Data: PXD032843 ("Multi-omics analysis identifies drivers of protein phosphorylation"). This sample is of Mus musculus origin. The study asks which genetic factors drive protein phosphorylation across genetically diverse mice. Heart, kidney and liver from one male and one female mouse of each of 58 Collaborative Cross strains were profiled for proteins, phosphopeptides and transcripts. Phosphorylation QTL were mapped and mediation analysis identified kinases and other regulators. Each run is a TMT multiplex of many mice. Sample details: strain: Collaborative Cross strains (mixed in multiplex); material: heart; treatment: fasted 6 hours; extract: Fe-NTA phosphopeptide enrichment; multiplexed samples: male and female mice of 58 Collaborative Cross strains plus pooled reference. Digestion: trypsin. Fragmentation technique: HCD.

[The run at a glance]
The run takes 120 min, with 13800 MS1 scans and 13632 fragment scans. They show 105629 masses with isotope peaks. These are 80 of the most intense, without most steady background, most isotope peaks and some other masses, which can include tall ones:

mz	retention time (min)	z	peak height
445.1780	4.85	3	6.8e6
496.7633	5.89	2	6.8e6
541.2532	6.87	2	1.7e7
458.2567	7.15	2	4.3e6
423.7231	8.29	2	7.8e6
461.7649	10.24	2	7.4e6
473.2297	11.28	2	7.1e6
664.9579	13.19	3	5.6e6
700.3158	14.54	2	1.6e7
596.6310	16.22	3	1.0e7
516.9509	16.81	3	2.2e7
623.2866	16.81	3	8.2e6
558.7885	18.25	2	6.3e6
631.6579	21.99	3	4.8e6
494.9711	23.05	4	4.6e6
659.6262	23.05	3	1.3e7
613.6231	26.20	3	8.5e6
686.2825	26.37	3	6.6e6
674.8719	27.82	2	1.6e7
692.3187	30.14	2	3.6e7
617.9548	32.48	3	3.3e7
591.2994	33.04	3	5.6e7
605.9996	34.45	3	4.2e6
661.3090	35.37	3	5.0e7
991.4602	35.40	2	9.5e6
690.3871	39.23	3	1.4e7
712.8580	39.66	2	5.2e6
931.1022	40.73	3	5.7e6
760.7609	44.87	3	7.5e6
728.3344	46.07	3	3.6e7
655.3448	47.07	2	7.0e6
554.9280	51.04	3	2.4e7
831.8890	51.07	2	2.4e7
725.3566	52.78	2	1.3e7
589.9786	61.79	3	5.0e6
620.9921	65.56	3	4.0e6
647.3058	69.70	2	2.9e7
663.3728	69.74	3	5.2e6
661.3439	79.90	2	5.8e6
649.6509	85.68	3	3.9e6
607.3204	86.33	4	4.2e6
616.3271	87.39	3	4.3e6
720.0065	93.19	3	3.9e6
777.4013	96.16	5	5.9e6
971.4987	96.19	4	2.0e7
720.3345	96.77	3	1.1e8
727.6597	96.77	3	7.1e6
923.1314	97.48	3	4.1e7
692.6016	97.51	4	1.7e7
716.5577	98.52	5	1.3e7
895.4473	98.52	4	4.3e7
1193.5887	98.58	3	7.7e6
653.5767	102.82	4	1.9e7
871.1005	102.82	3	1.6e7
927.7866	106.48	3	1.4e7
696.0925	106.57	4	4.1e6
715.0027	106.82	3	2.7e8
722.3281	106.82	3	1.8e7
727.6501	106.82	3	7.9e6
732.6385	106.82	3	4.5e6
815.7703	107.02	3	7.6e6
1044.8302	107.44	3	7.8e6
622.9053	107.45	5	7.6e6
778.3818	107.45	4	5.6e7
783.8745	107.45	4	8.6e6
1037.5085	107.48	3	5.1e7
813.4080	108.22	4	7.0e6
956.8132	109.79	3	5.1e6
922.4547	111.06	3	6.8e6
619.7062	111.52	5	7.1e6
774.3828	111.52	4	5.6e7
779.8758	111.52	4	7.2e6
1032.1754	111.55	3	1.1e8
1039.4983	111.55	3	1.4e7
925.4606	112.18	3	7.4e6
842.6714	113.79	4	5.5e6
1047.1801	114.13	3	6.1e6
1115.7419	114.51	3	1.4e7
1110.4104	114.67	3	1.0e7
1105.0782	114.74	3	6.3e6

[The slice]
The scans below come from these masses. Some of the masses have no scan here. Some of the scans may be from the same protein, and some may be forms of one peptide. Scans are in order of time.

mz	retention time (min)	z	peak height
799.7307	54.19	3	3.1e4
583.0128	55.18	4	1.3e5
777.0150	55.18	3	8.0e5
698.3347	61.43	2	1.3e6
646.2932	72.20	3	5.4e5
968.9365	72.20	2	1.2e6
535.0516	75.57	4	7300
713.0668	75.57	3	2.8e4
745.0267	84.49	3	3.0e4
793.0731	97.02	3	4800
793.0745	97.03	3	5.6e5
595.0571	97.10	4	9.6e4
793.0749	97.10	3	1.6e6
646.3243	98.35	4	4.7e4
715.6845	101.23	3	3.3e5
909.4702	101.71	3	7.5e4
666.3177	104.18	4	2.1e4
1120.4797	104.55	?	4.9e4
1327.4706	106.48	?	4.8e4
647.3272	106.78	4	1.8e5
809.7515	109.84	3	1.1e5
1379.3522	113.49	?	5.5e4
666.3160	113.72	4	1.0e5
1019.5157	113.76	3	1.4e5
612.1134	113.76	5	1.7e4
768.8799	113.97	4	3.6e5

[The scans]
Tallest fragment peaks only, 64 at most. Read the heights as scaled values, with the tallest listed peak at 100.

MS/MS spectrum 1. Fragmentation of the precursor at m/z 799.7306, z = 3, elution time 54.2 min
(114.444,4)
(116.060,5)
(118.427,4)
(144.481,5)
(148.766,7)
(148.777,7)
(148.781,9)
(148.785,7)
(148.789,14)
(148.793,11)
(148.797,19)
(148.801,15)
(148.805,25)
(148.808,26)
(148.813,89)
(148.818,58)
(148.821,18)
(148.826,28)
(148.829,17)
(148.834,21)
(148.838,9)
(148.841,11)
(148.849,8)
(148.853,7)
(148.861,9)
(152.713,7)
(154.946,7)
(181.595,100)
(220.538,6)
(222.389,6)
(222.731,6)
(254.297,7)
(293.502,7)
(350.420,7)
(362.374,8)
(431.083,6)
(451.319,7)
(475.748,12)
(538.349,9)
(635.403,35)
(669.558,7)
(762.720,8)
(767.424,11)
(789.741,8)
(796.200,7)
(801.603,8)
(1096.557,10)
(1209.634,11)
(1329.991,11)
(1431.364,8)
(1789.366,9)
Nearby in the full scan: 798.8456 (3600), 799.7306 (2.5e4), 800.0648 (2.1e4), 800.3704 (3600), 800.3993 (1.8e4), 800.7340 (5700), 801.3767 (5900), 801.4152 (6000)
Possible sequences: {"[TMTpro]-VYAENSAGLSS[Phospho]PSDPSK[TMTpro]": "50%", "[TMTpro]-VYAENSAGLSSPS[Phospho]DPSK[TMTpro]": "20%", "[TMTpro]-VYAENSAGLS[Phospho]SPSDPSK[TMTpro]": "15%"}
These differ only in where the modification sits.
Source protein: Titin (Ttn, A2ASS6)
Matched peaks for the first candidate:
y1 +K[TMTpro]: 451.319
y2 +S: 538.349
y3 +P: 635.403
b4: 767.424
b8: 1096.557
b9 +L: 1209.634

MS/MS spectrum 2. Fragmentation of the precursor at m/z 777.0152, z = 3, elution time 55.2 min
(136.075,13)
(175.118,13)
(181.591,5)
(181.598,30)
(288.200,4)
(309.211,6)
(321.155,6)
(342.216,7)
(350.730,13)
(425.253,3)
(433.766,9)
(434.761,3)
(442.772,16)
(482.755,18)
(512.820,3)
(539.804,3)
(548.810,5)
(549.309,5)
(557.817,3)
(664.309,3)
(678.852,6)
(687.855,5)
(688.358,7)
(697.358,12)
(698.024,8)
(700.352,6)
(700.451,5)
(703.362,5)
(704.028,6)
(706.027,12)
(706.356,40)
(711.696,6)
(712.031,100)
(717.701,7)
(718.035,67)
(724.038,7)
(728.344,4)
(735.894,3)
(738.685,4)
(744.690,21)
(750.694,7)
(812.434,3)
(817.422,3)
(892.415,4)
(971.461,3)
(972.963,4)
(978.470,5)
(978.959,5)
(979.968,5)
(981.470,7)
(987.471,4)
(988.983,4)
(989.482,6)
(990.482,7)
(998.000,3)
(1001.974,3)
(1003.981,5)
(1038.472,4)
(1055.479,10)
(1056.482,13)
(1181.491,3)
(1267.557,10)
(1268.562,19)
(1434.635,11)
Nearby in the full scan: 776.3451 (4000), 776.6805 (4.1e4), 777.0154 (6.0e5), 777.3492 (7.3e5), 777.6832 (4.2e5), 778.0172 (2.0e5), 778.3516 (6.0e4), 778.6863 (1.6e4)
Possible sequences: {"[TMTpro]-RRT[Phospho]PS[Phospho]PDYDLYYYR": "95%"}
Source protein: Titin (Ttn, A2ASS6)
Matched peaks:
y1 +R: 175.118
y4 +YYY: 664.309
y6 +DL: 892.415
y7 +Y: 1055.479
y9 +PD: 1267.557
b2 2+ +[TMTpro]-RR: 309.211
y2-NH3: 321.155
b3-H3PO4: 700.451
b3-H3PO4 2+: 350.730
b5-H3PO4 2+: 482.755
Y immonium: 136.075
y7 iso1: 1056.482

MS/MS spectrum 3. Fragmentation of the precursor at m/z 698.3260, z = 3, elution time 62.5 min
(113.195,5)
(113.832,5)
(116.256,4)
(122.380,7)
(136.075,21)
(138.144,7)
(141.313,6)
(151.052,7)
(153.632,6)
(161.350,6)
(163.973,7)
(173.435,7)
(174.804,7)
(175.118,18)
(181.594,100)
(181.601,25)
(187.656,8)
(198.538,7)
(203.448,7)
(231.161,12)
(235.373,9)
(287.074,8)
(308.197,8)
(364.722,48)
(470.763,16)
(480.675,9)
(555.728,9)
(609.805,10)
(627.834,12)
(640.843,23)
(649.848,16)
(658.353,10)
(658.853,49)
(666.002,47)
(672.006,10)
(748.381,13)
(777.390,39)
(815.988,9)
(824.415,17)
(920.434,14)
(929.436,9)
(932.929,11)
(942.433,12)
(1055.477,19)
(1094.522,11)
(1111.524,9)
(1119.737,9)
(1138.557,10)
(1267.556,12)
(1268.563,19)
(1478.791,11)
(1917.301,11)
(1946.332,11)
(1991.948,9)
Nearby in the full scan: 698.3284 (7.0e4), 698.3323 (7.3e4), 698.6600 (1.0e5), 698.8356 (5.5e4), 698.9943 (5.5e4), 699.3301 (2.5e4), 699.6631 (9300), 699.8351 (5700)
Relative to scan 2, the neutral mass is about 236.07 Da lighter. Shared peaks include scan 2's y1, y7 and y9.
Possible sequences: {"[TMTpro]-RTPS[Phospho]PDYDLYYYR": "85%"}
Source protein: Titin (Ttn, A2ASS6)
Matched peaks:
y1 +R: 175.118
y5: 777.390
y7 +YD: 1055.477
y9 +PD: 1267.556
b1 2+ +[TMTpro]-R: 231.161
b4-H3PO4 2+: 364.722
b6-H3PO4 2+: 470.763
b8-H3PO4 2+: 609.805
Y immonium: 136.075

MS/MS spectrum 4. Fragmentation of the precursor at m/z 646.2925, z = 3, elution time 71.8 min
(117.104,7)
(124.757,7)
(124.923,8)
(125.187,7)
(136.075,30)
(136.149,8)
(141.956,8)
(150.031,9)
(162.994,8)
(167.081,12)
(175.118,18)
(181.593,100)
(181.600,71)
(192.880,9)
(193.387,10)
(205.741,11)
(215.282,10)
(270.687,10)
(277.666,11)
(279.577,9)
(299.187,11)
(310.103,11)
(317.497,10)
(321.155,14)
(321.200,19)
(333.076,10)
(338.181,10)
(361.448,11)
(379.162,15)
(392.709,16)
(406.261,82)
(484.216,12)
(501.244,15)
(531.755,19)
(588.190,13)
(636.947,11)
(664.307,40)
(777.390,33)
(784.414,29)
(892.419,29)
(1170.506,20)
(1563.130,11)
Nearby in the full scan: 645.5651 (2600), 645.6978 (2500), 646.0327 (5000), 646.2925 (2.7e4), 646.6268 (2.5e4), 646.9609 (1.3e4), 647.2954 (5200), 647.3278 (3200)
Against scan 2, this peptide measures about 392.17 Da lighter. Shared peaks include that scan's y1, y4 and y6.
Possible sequences: {"[TMTpro]-TPS[Phospho]PDYDLYYYR": "98%"}
Source protein: Titin (Ttn, A2ASS6)
Matched peaks:
y1 +R: 175.118
y2 +Y: 338.181
y3 +Y: 501.244
y4 +Y: 664.307
y5 +L: 777.390
y6 +D: 892.419
y8 +DY: 1170.506
b1 +[TMTpro]-T: 406.261
y2-NH3: 321.155
y3-NH3: 484.216
b5-H3PO4: 784.414
Y immonium: 136.075

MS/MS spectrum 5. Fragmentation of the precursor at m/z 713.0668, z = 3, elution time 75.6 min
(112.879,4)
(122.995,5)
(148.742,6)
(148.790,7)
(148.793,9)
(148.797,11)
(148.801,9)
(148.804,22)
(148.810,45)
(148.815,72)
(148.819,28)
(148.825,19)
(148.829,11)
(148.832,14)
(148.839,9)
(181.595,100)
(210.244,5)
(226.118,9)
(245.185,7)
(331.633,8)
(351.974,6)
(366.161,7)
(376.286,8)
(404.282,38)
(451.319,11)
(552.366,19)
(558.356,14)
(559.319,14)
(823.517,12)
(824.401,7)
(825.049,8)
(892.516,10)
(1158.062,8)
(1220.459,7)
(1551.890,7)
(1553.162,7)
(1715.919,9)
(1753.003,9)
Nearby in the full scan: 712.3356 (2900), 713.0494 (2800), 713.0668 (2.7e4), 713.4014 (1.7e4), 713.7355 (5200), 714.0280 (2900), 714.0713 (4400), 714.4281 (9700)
Possible sequences: {"[TMTpro]-VPGPPGT[Phospho]PQVTAVTK[TMTpro]": "90%"}
Source protein: Titin (Ttn, A2ASS6)
Matched peaks:
y1 +K[TMTpro]: 451.319
y2 +T: 552.366
y5 +TAV: 823.517
b1 +[TMTpro]-V: 404.282
b3 +PG: 558.356
b7-H3PO4: 892.516
a1: 376.286

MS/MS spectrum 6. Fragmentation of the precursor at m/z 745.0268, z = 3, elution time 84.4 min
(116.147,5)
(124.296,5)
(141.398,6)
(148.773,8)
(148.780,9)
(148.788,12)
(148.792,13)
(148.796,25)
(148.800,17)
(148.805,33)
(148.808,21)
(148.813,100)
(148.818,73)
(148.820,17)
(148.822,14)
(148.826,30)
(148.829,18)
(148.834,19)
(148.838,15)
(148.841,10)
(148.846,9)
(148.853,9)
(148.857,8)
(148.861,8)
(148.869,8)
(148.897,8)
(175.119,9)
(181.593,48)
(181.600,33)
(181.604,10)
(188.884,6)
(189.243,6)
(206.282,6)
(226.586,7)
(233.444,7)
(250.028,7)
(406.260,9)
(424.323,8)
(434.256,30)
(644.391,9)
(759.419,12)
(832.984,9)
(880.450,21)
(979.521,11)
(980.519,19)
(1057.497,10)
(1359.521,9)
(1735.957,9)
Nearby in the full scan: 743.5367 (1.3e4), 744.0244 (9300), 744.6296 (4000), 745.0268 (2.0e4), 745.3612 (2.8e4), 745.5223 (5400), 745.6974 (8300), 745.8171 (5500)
Possible sequences: {"[TMTpro]-EPLDDGGS[Phospho]VVTNYVVER": "90%"}
Source protein: Titin (Ttn, A2ASS6)
Matched peaks:
y1 +R: 175.119
y7: 880.450
y8 +V: 979.521
b1 +[TMTpro]-E: 434.256
b3 +PL: 644.391
b4 +D: 759.419
a1: 406.260

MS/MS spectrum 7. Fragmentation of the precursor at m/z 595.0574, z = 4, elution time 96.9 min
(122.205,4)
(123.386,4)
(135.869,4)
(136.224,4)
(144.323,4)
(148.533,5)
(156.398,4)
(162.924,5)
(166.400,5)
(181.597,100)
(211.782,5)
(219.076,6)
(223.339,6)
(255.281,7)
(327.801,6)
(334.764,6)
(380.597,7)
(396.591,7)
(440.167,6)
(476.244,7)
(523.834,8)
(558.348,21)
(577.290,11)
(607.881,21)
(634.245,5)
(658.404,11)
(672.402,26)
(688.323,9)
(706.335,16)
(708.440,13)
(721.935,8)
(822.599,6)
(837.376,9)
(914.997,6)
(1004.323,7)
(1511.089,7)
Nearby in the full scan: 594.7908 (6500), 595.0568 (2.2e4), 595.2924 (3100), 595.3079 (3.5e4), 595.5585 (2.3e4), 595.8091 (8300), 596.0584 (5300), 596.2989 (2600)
Possible sequences: {"[TMTpro]-LVRPLYS[Phospho]VEVMETETAR": "99%"}
Source protein: Titin (Ttn, A2ASS6)
Matched peaks:
y4: 476.244
y5 +T: 577.290
y6 +E: 706.335
y7 +M: 837.376
b6 2+: 523.834
y6-H2O: 688.323
b7-H3PO4 2+: 558.348
b8-H3PO4 2+: 607.881
b9-H3PO4 2+: 672.402
b10-H3PO4 2+: 721.935

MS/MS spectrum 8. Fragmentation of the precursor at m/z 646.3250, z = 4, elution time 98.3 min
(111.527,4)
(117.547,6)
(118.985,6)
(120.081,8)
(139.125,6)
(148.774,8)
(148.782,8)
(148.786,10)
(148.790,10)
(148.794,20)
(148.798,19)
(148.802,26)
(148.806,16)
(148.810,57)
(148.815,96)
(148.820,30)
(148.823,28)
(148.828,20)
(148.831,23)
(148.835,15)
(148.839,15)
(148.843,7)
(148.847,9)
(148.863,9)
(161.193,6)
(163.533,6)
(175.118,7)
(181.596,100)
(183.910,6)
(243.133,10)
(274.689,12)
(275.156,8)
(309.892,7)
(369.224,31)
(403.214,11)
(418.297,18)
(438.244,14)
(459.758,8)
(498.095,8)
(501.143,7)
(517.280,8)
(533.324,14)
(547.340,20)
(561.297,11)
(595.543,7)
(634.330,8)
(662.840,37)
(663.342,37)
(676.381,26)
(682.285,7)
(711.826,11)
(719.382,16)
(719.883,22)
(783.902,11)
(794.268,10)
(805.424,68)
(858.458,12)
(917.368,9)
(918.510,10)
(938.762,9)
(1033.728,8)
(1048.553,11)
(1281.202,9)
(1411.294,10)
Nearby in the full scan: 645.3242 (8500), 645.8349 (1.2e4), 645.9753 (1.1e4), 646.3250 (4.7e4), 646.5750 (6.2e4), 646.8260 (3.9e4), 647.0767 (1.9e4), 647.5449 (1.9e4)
Possible sequences: {"[TMTpro]-LEEELELGFSASPPSRS[Phospho]PPR": "75%", "[TMTpro]-LEEELELGFSASPPS[Phospho]RSPPR": "15%", "[TMTpro]-LEEELELGFSAS[Phospho]PPSRSPPR": "5%"}
These differ only in where the modification sits.
Source protein: Titin (Ttn, A2ASS6)
Matched peaks for the first candidate:
y1 +R: 175.118
y3 +PP: 369.224
y13 2+: 711.826
b1 +[TMTpro]-L: 418.297
b2 +E: 547.340
b3 +E: 676.381
b4 +E: 805.424
b5 +L: 918.510
y4-H3PO4: 438.244
y10-H3PO4 2+: 517.280
y12-H3PO4 2+: 634.330
y13-H3PO4 2+: 662.840
y14-H3PO4 2+: 719.382
y15-H3PO4 2+: 783.902
F immonium: 120.081
y13-H3PO4 2+ iso1: 663.342
y14-H3PO4 2+ iso1: 719.883

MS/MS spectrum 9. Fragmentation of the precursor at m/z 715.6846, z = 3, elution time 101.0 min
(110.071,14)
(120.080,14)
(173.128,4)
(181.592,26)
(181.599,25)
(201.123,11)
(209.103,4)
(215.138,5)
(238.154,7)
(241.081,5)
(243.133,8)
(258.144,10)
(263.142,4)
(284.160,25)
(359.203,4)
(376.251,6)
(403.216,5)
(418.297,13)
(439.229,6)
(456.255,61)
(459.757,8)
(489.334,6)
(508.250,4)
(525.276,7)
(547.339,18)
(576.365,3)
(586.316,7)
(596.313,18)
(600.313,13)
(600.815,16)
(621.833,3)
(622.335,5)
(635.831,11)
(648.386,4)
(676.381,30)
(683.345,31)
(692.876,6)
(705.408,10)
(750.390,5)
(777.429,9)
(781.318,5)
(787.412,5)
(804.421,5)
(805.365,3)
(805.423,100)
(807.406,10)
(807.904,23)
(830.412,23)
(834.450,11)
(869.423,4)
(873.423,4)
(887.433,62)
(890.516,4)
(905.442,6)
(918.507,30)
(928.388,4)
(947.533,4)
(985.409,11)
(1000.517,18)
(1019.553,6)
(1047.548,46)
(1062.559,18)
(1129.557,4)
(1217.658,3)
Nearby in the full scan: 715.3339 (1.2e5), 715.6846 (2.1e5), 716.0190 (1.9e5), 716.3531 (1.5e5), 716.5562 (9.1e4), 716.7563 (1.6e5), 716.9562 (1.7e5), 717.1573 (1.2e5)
Possible sequences: {"[TMTpro]-LEEELELGFSAS[Phospho]PPSR": "99%"}
Source protein: Titin (Ttn, A2ASS6)
Matched peaks:
y3 +PSR: 359.203
y4 +P: 456.255
y7 +SAS[Phospho]: 781.318
y8 +F: 928.388
y9 +G: 985.409
b1 +[TMTpro]-L: 418.297
b2 +E: 547.339
b3 +E: 676.381
b4 +E: 805.423
b5 +L: 918.507
b6 +E: 1047.548
b8 +LG: 1217.658
y4-NH3: 439.229
y5-H3PO4: 525.276
y5-H3PO4 2+: 263.142
y6-H3PO4: 596.313
y7-H3PO4: 683.345
y8-H3PO4: 830.412
y9-H3PO4: 887.433
y10-H3PO4: 1000.517
y11-H3PO4: 1129.557
b4-H2O: 787.412
a3: 648.386
a4: 777.429
a5: 890.516
a6: 1019.553
internal-EL-CO: 215.138
internal-EL: 243.133
F immonium: 120.080

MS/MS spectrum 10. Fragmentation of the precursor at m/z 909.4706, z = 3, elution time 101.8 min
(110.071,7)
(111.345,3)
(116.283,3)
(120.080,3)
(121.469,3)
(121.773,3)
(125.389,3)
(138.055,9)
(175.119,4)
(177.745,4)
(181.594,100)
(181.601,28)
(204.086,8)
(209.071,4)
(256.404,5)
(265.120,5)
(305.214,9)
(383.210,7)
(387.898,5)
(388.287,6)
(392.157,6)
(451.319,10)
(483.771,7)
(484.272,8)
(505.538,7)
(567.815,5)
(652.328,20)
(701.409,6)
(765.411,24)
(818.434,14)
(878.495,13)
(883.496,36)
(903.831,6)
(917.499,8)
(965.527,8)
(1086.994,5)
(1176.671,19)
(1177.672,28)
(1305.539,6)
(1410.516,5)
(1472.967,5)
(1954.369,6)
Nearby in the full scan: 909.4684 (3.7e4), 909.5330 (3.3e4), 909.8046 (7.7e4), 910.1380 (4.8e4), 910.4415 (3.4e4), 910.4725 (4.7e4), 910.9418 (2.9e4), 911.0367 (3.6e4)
Possible sequences: {"[TMTpro]-M[Oxidation]AEILSGTETVPLT[Phospho]PVAQEALR": "90%"}
Source protein: Titin (Ttn, A2ASS6)
Matched peaks:
y1 +R: 175.119
y8: 883.496
b3 +[TMTpro]-M[Oxidation]AE: 652.328
b4 +I: 765.411
b5 +L: 878.495
b6 +S: 965.527
y9-H3PO4 2+: 483.771
y11-H3PO4: 1176.671
b4-CH4SO: 701.409
internal-PLT[Phospho]: 392.157
intact tag: 305.214
y9-H3PO4 2+ iso1: 484.272

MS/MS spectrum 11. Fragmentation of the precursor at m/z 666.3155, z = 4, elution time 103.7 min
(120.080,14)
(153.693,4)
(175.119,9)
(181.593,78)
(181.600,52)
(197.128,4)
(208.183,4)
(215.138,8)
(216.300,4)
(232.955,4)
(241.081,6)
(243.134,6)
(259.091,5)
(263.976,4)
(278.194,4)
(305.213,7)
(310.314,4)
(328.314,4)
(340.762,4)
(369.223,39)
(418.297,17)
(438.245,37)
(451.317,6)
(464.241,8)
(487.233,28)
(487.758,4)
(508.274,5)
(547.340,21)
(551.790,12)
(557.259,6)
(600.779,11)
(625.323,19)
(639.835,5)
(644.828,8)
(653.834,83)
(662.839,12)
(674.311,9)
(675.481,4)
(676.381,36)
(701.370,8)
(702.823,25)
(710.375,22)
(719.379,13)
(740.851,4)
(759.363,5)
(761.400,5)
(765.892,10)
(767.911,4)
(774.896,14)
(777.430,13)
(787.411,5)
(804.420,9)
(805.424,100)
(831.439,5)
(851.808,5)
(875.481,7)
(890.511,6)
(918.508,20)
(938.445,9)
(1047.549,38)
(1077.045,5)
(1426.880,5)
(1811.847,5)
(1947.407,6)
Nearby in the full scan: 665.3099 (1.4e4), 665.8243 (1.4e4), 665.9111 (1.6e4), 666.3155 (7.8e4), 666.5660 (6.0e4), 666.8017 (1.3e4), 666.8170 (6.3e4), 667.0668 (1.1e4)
Compared with scan 9, this peptide measures about 517.20 Da heavier. Recurring here: scan 9's b1, b2, b3, b4, b5 and b6.
Possible sequences: {"[TMTpro]-LEEELELGFSAS[Phospho]PPSRS[Phospho]PPR": "70%", "[TMTpro]-LEEELELGFSAS[Phospho]PPS[Phospho]RSPPR": "30%"}
These differ only in where the modification sits.
Source protein: Titin (Ttn, A2ASS6)
Matched peaks for the first candidate:
y1 +R: 175.119
y3 +PP: 369.223
y8 2+: 487.233
b1 +[TMTpro]-L: 418.297
b2 +E: 547.340
b3 +E: 676.381
b4 +E: 805.424
b5 +L: 918.508
b6 +E: 1047.549
y4-H3PO4: 438.245
y5-H2O: 674.311
y8-H3PO4: 875.481
y10-H3PO4 2+: 557.259
y11-H3PO4 2+: 600.779
y13-H3PO4 2+: 702.823
y14-H3PO4 2+: 759.363
b4-H2O: 787.411
a4: 777.430
a5: 890.511
internal-EL-CO: 215.138
internal-EE-H2O: 241.081
internal-EL: 243.134
internal-EE: 259.091
F immonium: 120.080
intact tag: 305.213

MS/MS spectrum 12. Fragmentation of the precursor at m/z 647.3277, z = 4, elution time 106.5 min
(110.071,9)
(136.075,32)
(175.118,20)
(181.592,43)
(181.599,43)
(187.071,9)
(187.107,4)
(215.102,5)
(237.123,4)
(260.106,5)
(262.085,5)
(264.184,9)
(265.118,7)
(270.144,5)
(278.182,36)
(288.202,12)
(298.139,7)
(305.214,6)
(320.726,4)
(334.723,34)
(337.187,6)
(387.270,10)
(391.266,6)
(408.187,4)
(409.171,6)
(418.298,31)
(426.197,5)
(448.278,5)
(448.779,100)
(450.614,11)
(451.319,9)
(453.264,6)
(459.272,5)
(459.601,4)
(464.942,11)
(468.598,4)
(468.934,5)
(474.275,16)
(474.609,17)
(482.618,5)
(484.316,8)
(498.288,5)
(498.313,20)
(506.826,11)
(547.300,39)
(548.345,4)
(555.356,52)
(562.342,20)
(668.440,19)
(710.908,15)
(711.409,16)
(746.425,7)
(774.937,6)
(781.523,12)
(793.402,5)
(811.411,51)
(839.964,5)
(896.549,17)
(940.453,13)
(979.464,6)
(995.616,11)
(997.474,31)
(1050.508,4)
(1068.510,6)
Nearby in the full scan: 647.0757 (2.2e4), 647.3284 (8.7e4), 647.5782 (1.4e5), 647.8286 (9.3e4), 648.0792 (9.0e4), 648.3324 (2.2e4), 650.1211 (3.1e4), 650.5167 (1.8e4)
Possible sequences: {"[TMTpro]-LHIIDVQLS[Phospho]DAGEYTC[Carbamidomethyl]VLR": "99%"}
Source protein: Titin (Ttn, A2ASS6)
Matched peaks:
y1 +R: 175.118
y2 +L: 288.202
y3 +V: 387.270
y4 +C[Carbamidomethyl]: 547.300
y6 +YT: 811.411
y7 +E: 940.453
y8 +G: 997.474
y9 +A: 1068.510
b1 +[TMTpro]-L: 418.298
b2 +H: 555.356
b2 2+: 278.182
b3 +I: 668.440
b3 2+: 334.723
b4 +I: 781.523
b4 2+: 391.266
b5 +D: 896.549
b5 2+: 448.779
b6 +V: 995.616
b6 2+: 498.313
b7 2+ +Q: 562.342
y6-H2O: 793.402
y8-H2O: 979.464
y9-H2O: 1050.508
b10-H3PO4 2+: 710.908
b11-H3PO4 2+: 746.425
b12-H3PO4 2+: 774.937
internal-DA: 187.071
internal-DV-CO: 187.107
internal-DV: 215.102
internal-YT-CO: 237.123
internal-C[Carbamidomethyl]V: 260.106
internal-TC[Carbamidomethyl]: 262.085
internal-YT: 265.118
H immonium: 110.071
Y immonium: 136.075
intact tag: 305.214
b10-H3PO4 2+ iso1: 711.409

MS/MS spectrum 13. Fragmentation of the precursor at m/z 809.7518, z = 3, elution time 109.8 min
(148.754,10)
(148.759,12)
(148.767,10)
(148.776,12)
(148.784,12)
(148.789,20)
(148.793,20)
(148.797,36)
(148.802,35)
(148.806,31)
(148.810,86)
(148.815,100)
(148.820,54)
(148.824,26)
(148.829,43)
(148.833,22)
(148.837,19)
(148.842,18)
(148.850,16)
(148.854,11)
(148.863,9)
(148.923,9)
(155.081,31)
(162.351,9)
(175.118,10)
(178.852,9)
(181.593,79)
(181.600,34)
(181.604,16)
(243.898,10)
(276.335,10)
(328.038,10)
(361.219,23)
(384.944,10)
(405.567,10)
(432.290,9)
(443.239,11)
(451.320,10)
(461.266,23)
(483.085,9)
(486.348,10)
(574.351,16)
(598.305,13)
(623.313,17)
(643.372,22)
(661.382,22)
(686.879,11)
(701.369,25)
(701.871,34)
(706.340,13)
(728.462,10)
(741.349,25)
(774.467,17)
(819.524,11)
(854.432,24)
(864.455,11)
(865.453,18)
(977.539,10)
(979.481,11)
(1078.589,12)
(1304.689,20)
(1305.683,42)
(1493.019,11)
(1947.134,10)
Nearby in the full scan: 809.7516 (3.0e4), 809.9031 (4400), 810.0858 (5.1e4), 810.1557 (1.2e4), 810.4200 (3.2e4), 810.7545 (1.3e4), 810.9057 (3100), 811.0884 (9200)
Possible sequences: {"[TMTpro]-SS[Phospho]ISIPGPPETLQIFDVSR": "65%", "[TMTpro]-S[Phospho]SISIPGPPETLQIFDVSR": "35%"}
These differ only in where the modification sits.
Source protein: Titin (Ttn, A2ASS6)
Matched peaks for the first candidate:
y1 +R: 175.118
y3 +VS: 361.219
y5 +FD: 623.313
y7 +QI: 864.455
y8 +L: 977.539
y9 +T: 1078.589
y11 +PE: 1304.689
y12 2+ +P: 701.369
b2-H3PO4: 461.266
b3-H3PO4: 574.351
b4-H3PO4: 661.382
b4-H2O: 741.349
b5-H3PO4: 774.467
b5-H2O: 854.432
y12 2+ iso1: 701.871

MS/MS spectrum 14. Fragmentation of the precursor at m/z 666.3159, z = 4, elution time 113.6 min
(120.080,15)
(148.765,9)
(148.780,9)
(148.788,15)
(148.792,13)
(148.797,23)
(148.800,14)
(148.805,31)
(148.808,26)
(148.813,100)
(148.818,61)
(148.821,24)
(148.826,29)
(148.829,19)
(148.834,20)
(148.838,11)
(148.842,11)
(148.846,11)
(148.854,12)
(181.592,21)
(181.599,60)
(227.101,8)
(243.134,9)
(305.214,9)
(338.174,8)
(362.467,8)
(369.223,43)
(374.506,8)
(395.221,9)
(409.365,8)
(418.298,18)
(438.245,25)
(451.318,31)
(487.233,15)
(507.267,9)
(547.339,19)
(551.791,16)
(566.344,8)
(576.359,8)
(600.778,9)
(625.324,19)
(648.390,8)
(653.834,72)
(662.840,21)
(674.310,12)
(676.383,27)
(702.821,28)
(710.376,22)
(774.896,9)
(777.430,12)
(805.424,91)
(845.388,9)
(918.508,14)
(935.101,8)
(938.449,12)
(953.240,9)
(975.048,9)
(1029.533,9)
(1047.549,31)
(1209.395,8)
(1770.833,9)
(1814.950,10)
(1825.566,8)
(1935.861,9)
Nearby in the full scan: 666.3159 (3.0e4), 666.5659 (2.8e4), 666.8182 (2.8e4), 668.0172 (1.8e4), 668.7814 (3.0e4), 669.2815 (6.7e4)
Against scan 9, the neutral mass is about 517.20 Da heavier. Shared peaks include that scan's b1, b2, b3, b4, b5 and b6.
Possible sequences: {"[TMTpro]-LEEELELGFSAS[Phospho]PPSRS[Phospho]PPR": "70%", "[TMTpro]-LEEELELGFS[Phospho]ASPPSRS[Phospho]PPR": "15%", "[TMTpro]-LEEELELGFSAS[Phospho]PPS[Phospho]RSPPR": "10%"}
These differ only in where the modification sits.
Source protein: Titin (Ttn, A2ASS6)
Matched peaks for the first candidate:
y3 +PPR: 369.223
y8 2+: 487.233
b1 +[TMTpro]-L: 418.298
b2 +E: 547.339
b3 +E: 676.383
b4 +E: 805.424
b5 +L: 918.508
b6 +E: 1047.549
y4-H3PO4: 438.245
y5-H2O: 674.310
y11-H3PO4 2+: 600.778
y13-H3PO4 2+: 702.821
b6-H2O: 1029.533
a3: 648.390
a4: 777.430
F immonium: 120.080
intact tag: 305.214

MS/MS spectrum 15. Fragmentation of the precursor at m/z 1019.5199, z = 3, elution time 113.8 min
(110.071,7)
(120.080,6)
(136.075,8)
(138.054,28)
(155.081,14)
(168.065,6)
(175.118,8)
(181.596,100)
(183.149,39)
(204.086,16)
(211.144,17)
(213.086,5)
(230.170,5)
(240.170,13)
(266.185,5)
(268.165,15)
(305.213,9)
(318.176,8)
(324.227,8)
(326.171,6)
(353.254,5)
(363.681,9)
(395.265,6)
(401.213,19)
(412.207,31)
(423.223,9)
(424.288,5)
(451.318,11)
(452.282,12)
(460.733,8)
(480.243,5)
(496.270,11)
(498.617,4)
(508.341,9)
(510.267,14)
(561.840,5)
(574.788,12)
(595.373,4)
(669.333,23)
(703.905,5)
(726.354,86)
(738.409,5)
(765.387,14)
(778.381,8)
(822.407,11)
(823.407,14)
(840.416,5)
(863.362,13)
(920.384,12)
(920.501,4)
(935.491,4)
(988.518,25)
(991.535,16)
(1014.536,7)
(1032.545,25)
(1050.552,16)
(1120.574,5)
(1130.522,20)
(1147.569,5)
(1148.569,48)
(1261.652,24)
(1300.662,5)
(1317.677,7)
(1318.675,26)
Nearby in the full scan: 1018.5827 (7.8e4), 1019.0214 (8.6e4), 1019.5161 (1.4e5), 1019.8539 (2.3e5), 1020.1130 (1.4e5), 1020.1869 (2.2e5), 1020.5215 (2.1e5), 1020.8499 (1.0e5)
Possible sequences: {"[TMTpro]-FGC[Carbamidomethyl]GPPVEIGPILAVDPLGPPTS[Phospho]PER": "90%", "[TMTpro]-FGC[Carbamidomethyl]GPPVEIGPILAVDPLGPPT[Phospho]SPER": "10%"}
These differ only in where the modification sits.
Source protein: Titin (Ttn, A2ASS6)
Matched peaks for the first candidate:
y1 +R: 175.118
y3 +PE: 401.213
y7: 863.362
y8 +G: 920.384
y10 +PL: 1130.522
b1 +[TMTpro]-F: 452.282
b3 +GC[Carbamidomethyl]: 669.333
b4 +G: 726.354
b5 +P: 823.407
b8 +PVE: 1148.569
b9 +I: 1261.652
b10 +G: 1318.675
y7-H3PO4: 765.387
y8-H3PO4: 822.407
y9-H3PO4: 935.491
y10-H3PO4: 1032.545
y11-H3PO4: 1147.569
y13-H3PO4: 1317.677
b10-H2O: 1300.662
a1: 424.288
a8: 1120.574
internal-GP: 155.081
internal-PI-CO: 183.149
internal-PI: 211.144
internal-DP: 213.086
internal-IGP: 268.165
internal-PIL: 324.227
internal-PVE: 326.171
internal-PILA: 395.265
internal-PPVE: 423.223
F immonium: 120.080
intact tag: 305.213

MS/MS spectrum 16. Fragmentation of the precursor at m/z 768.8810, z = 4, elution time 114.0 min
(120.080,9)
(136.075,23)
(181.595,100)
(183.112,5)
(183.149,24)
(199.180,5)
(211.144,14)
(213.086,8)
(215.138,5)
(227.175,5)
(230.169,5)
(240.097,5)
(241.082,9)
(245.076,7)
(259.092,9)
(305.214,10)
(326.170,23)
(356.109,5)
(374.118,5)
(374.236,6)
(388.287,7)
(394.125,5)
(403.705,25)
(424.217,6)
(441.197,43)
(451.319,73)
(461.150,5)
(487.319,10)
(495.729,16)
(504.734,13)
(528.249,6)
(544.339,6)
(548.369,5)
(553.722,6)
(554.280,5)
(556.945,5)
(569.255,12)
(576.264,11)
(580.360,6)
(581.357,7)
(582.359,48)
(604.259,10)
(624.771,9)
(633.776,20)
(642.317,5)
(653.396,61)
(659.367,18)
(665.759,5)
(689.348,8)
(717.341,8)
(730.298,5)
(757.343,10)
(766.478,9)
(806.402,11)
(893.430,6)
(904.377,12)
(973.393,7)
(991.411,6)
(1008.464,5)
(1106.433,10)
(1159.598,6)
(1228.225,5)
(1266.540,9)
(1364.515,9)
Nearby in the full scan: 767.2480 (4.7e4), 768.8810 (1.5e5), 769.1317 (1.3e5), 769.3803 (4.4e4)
Possible sequences: {"[TMTpro]-S[Phospho]LGDM[Oxidation]SDEELLLPIDDYLAMK[TMTpro]": "99%"}
Source protein: Titin (Ttn, A2ASS6)
Matched peaks:
y1 +K[TMTpro]: 451.319
y2 +M: 582.359
y3 +A: 653.396
y4 +L: 766.478
y7 +DDY: 1159.598
b3 +[TMTpro]-S[Phospho]LG: 642.317
b4 +D: 757.343
b5 +M[Oxidation]: 904.377
b6 +S: 991.411
b7 +D: 1106.433
b9 +EE: 1364.515
b2-H3PO4: 487.319
b3-H3PO4: 544.339
b4-H3PO4: 659.367
b5-H3PO4: 806.402
b6-H3PO4: 893.430
b6-H2O: 973.393
b7-H3PO4: 1008.464
b9-H3PO4: 1266.540
internal-PID: 326.170
internal-DEE-H2O: 356.109
internal-DEE: 374.118
internal-DDY: 394.125
internal-PIDD: 441.197
internal-SDEE: 461.150
internal-PIDDY: 604.259
internal-PIDDYL: 717.341
Y immonium: 136.075
intact tag: 305.214

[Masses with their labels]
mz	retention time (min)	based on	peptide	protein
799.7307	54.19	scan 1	[TMTpro]-VYAENSAGLSS[Phospho]PSDPSK[TMTpro] (site uncertain)	Ttn
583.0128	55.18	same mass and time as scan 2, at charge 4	[TMTpro]-RRT[Phospho]PS[Phospho]PDYDLYYYR	Ttn
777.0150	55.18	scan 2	[TMTpro]-RRT[Phospho]PS[Phospho]PDYDLYYYR	Ttn
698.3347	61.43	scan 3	[TMTpro]-RTPS[Phospho]PDYDLYYYR	Ttn
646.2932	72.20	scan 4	[TMTpro]-TPS[Phospho]PDYDLYYYR	Ttn
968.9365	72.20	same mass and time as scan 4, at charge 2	[TMTpro]-TPS[Phospho]PDYDLYYYR	Ttn
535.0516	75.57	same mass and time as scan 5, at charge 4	[TMTpro]-VPGPPGT[Phospho]PQVTAVTK[TMTpro]	Ttn
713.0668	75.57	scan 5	[TMTpro]-VPGPPGT[Phospho]PQVTAVTK[TMTpro]	Ttn
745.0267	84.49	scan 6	[TMTpro]-EPLDDGGS[Phospho]VVTNYVVER	Ttn
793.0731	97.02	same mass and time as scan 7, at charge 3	[TMTpro]-LVRPLYS[Phospho]VEVMETETAR	Ttn
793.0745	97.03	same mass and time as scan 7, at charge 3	[TMTpro]-LVRPLYS[Phospho]VEVMETETAR	Ttn
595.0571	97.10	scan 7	[TMTpro]-LVRPLYS[Phospho]VEVMETETAR	Ttn
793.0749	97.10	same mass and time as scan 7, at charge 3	[TMTpro]-LVRPLYS[Phospho]VEVMETETAR	Ttn
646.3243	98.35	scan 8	[TMTpro]-LEEELELGFSASPPSRS[Phospho]PPR (site uncertain)	Ttn
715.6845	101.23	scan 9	[TMTpro]-LEEELELGFSAS[Phospho]PPSR	Ttn
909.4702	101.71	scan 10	[TMTpro]-M[Oxidation]AEILSGTETVPLT[Phospho]PVAQEALR	Ttn
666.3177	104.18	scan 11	[TMTpro]-LEEELELGFSAS[Phospho]PPSRS[Phospho]PPR (site uncertain)	Ttn
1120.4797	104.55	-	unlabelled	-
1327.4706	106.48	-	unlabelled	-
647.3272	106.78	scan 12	[TMTpro]-LHIIDVQLS[Phospho]DAGEYTC[Carbamidomethyl]VLR	Ttn
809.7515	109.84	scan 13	[TMTpro]-SS[Phospho]ISIPGPPETLQIFDVSR (site uncertain)	Ttn
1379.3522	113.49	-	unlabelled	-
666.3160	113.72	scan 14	[TMTpro]-LEEELELGFSAS[Phospho]PPSRS[Phospho]PPR (site uncertain)	Ttn
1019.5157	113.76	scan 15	[TMTpro]-FGC[Carbamidomethyl]GPPVEIGPILAVDPLGPPTS[Phospho]PER (site uncertain)	Ttn
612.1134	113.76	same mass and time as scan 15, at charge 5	[TMTpro]-FGC[Carbamidomethyl]GPPVEIGPILAVDPLGPPTS[Phospho]PER (site uncertain)	Ttn
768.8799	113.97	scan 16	[TMTpro]-S[Phospho]LGDM[Oxidation]SDEELLLPIDDYLAMK[TMTpro]	Ttn

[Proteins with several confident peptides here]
- Scans 1, 2, 3, 4, 5, 6, 7, 8, 9, 10, 11, 12, 13, 14, 15 and 16: 14 peptides of Titin (Ttn, A2ASS6). These scans cover residues 12964-12982, 13898-13914, 17064-17089, 19121-19137, 23047-23061, 29620-29636, 31716-31734, 33703-33724, 33857-33870, 33875-33895 and 33904-33923 of its 35213 residues.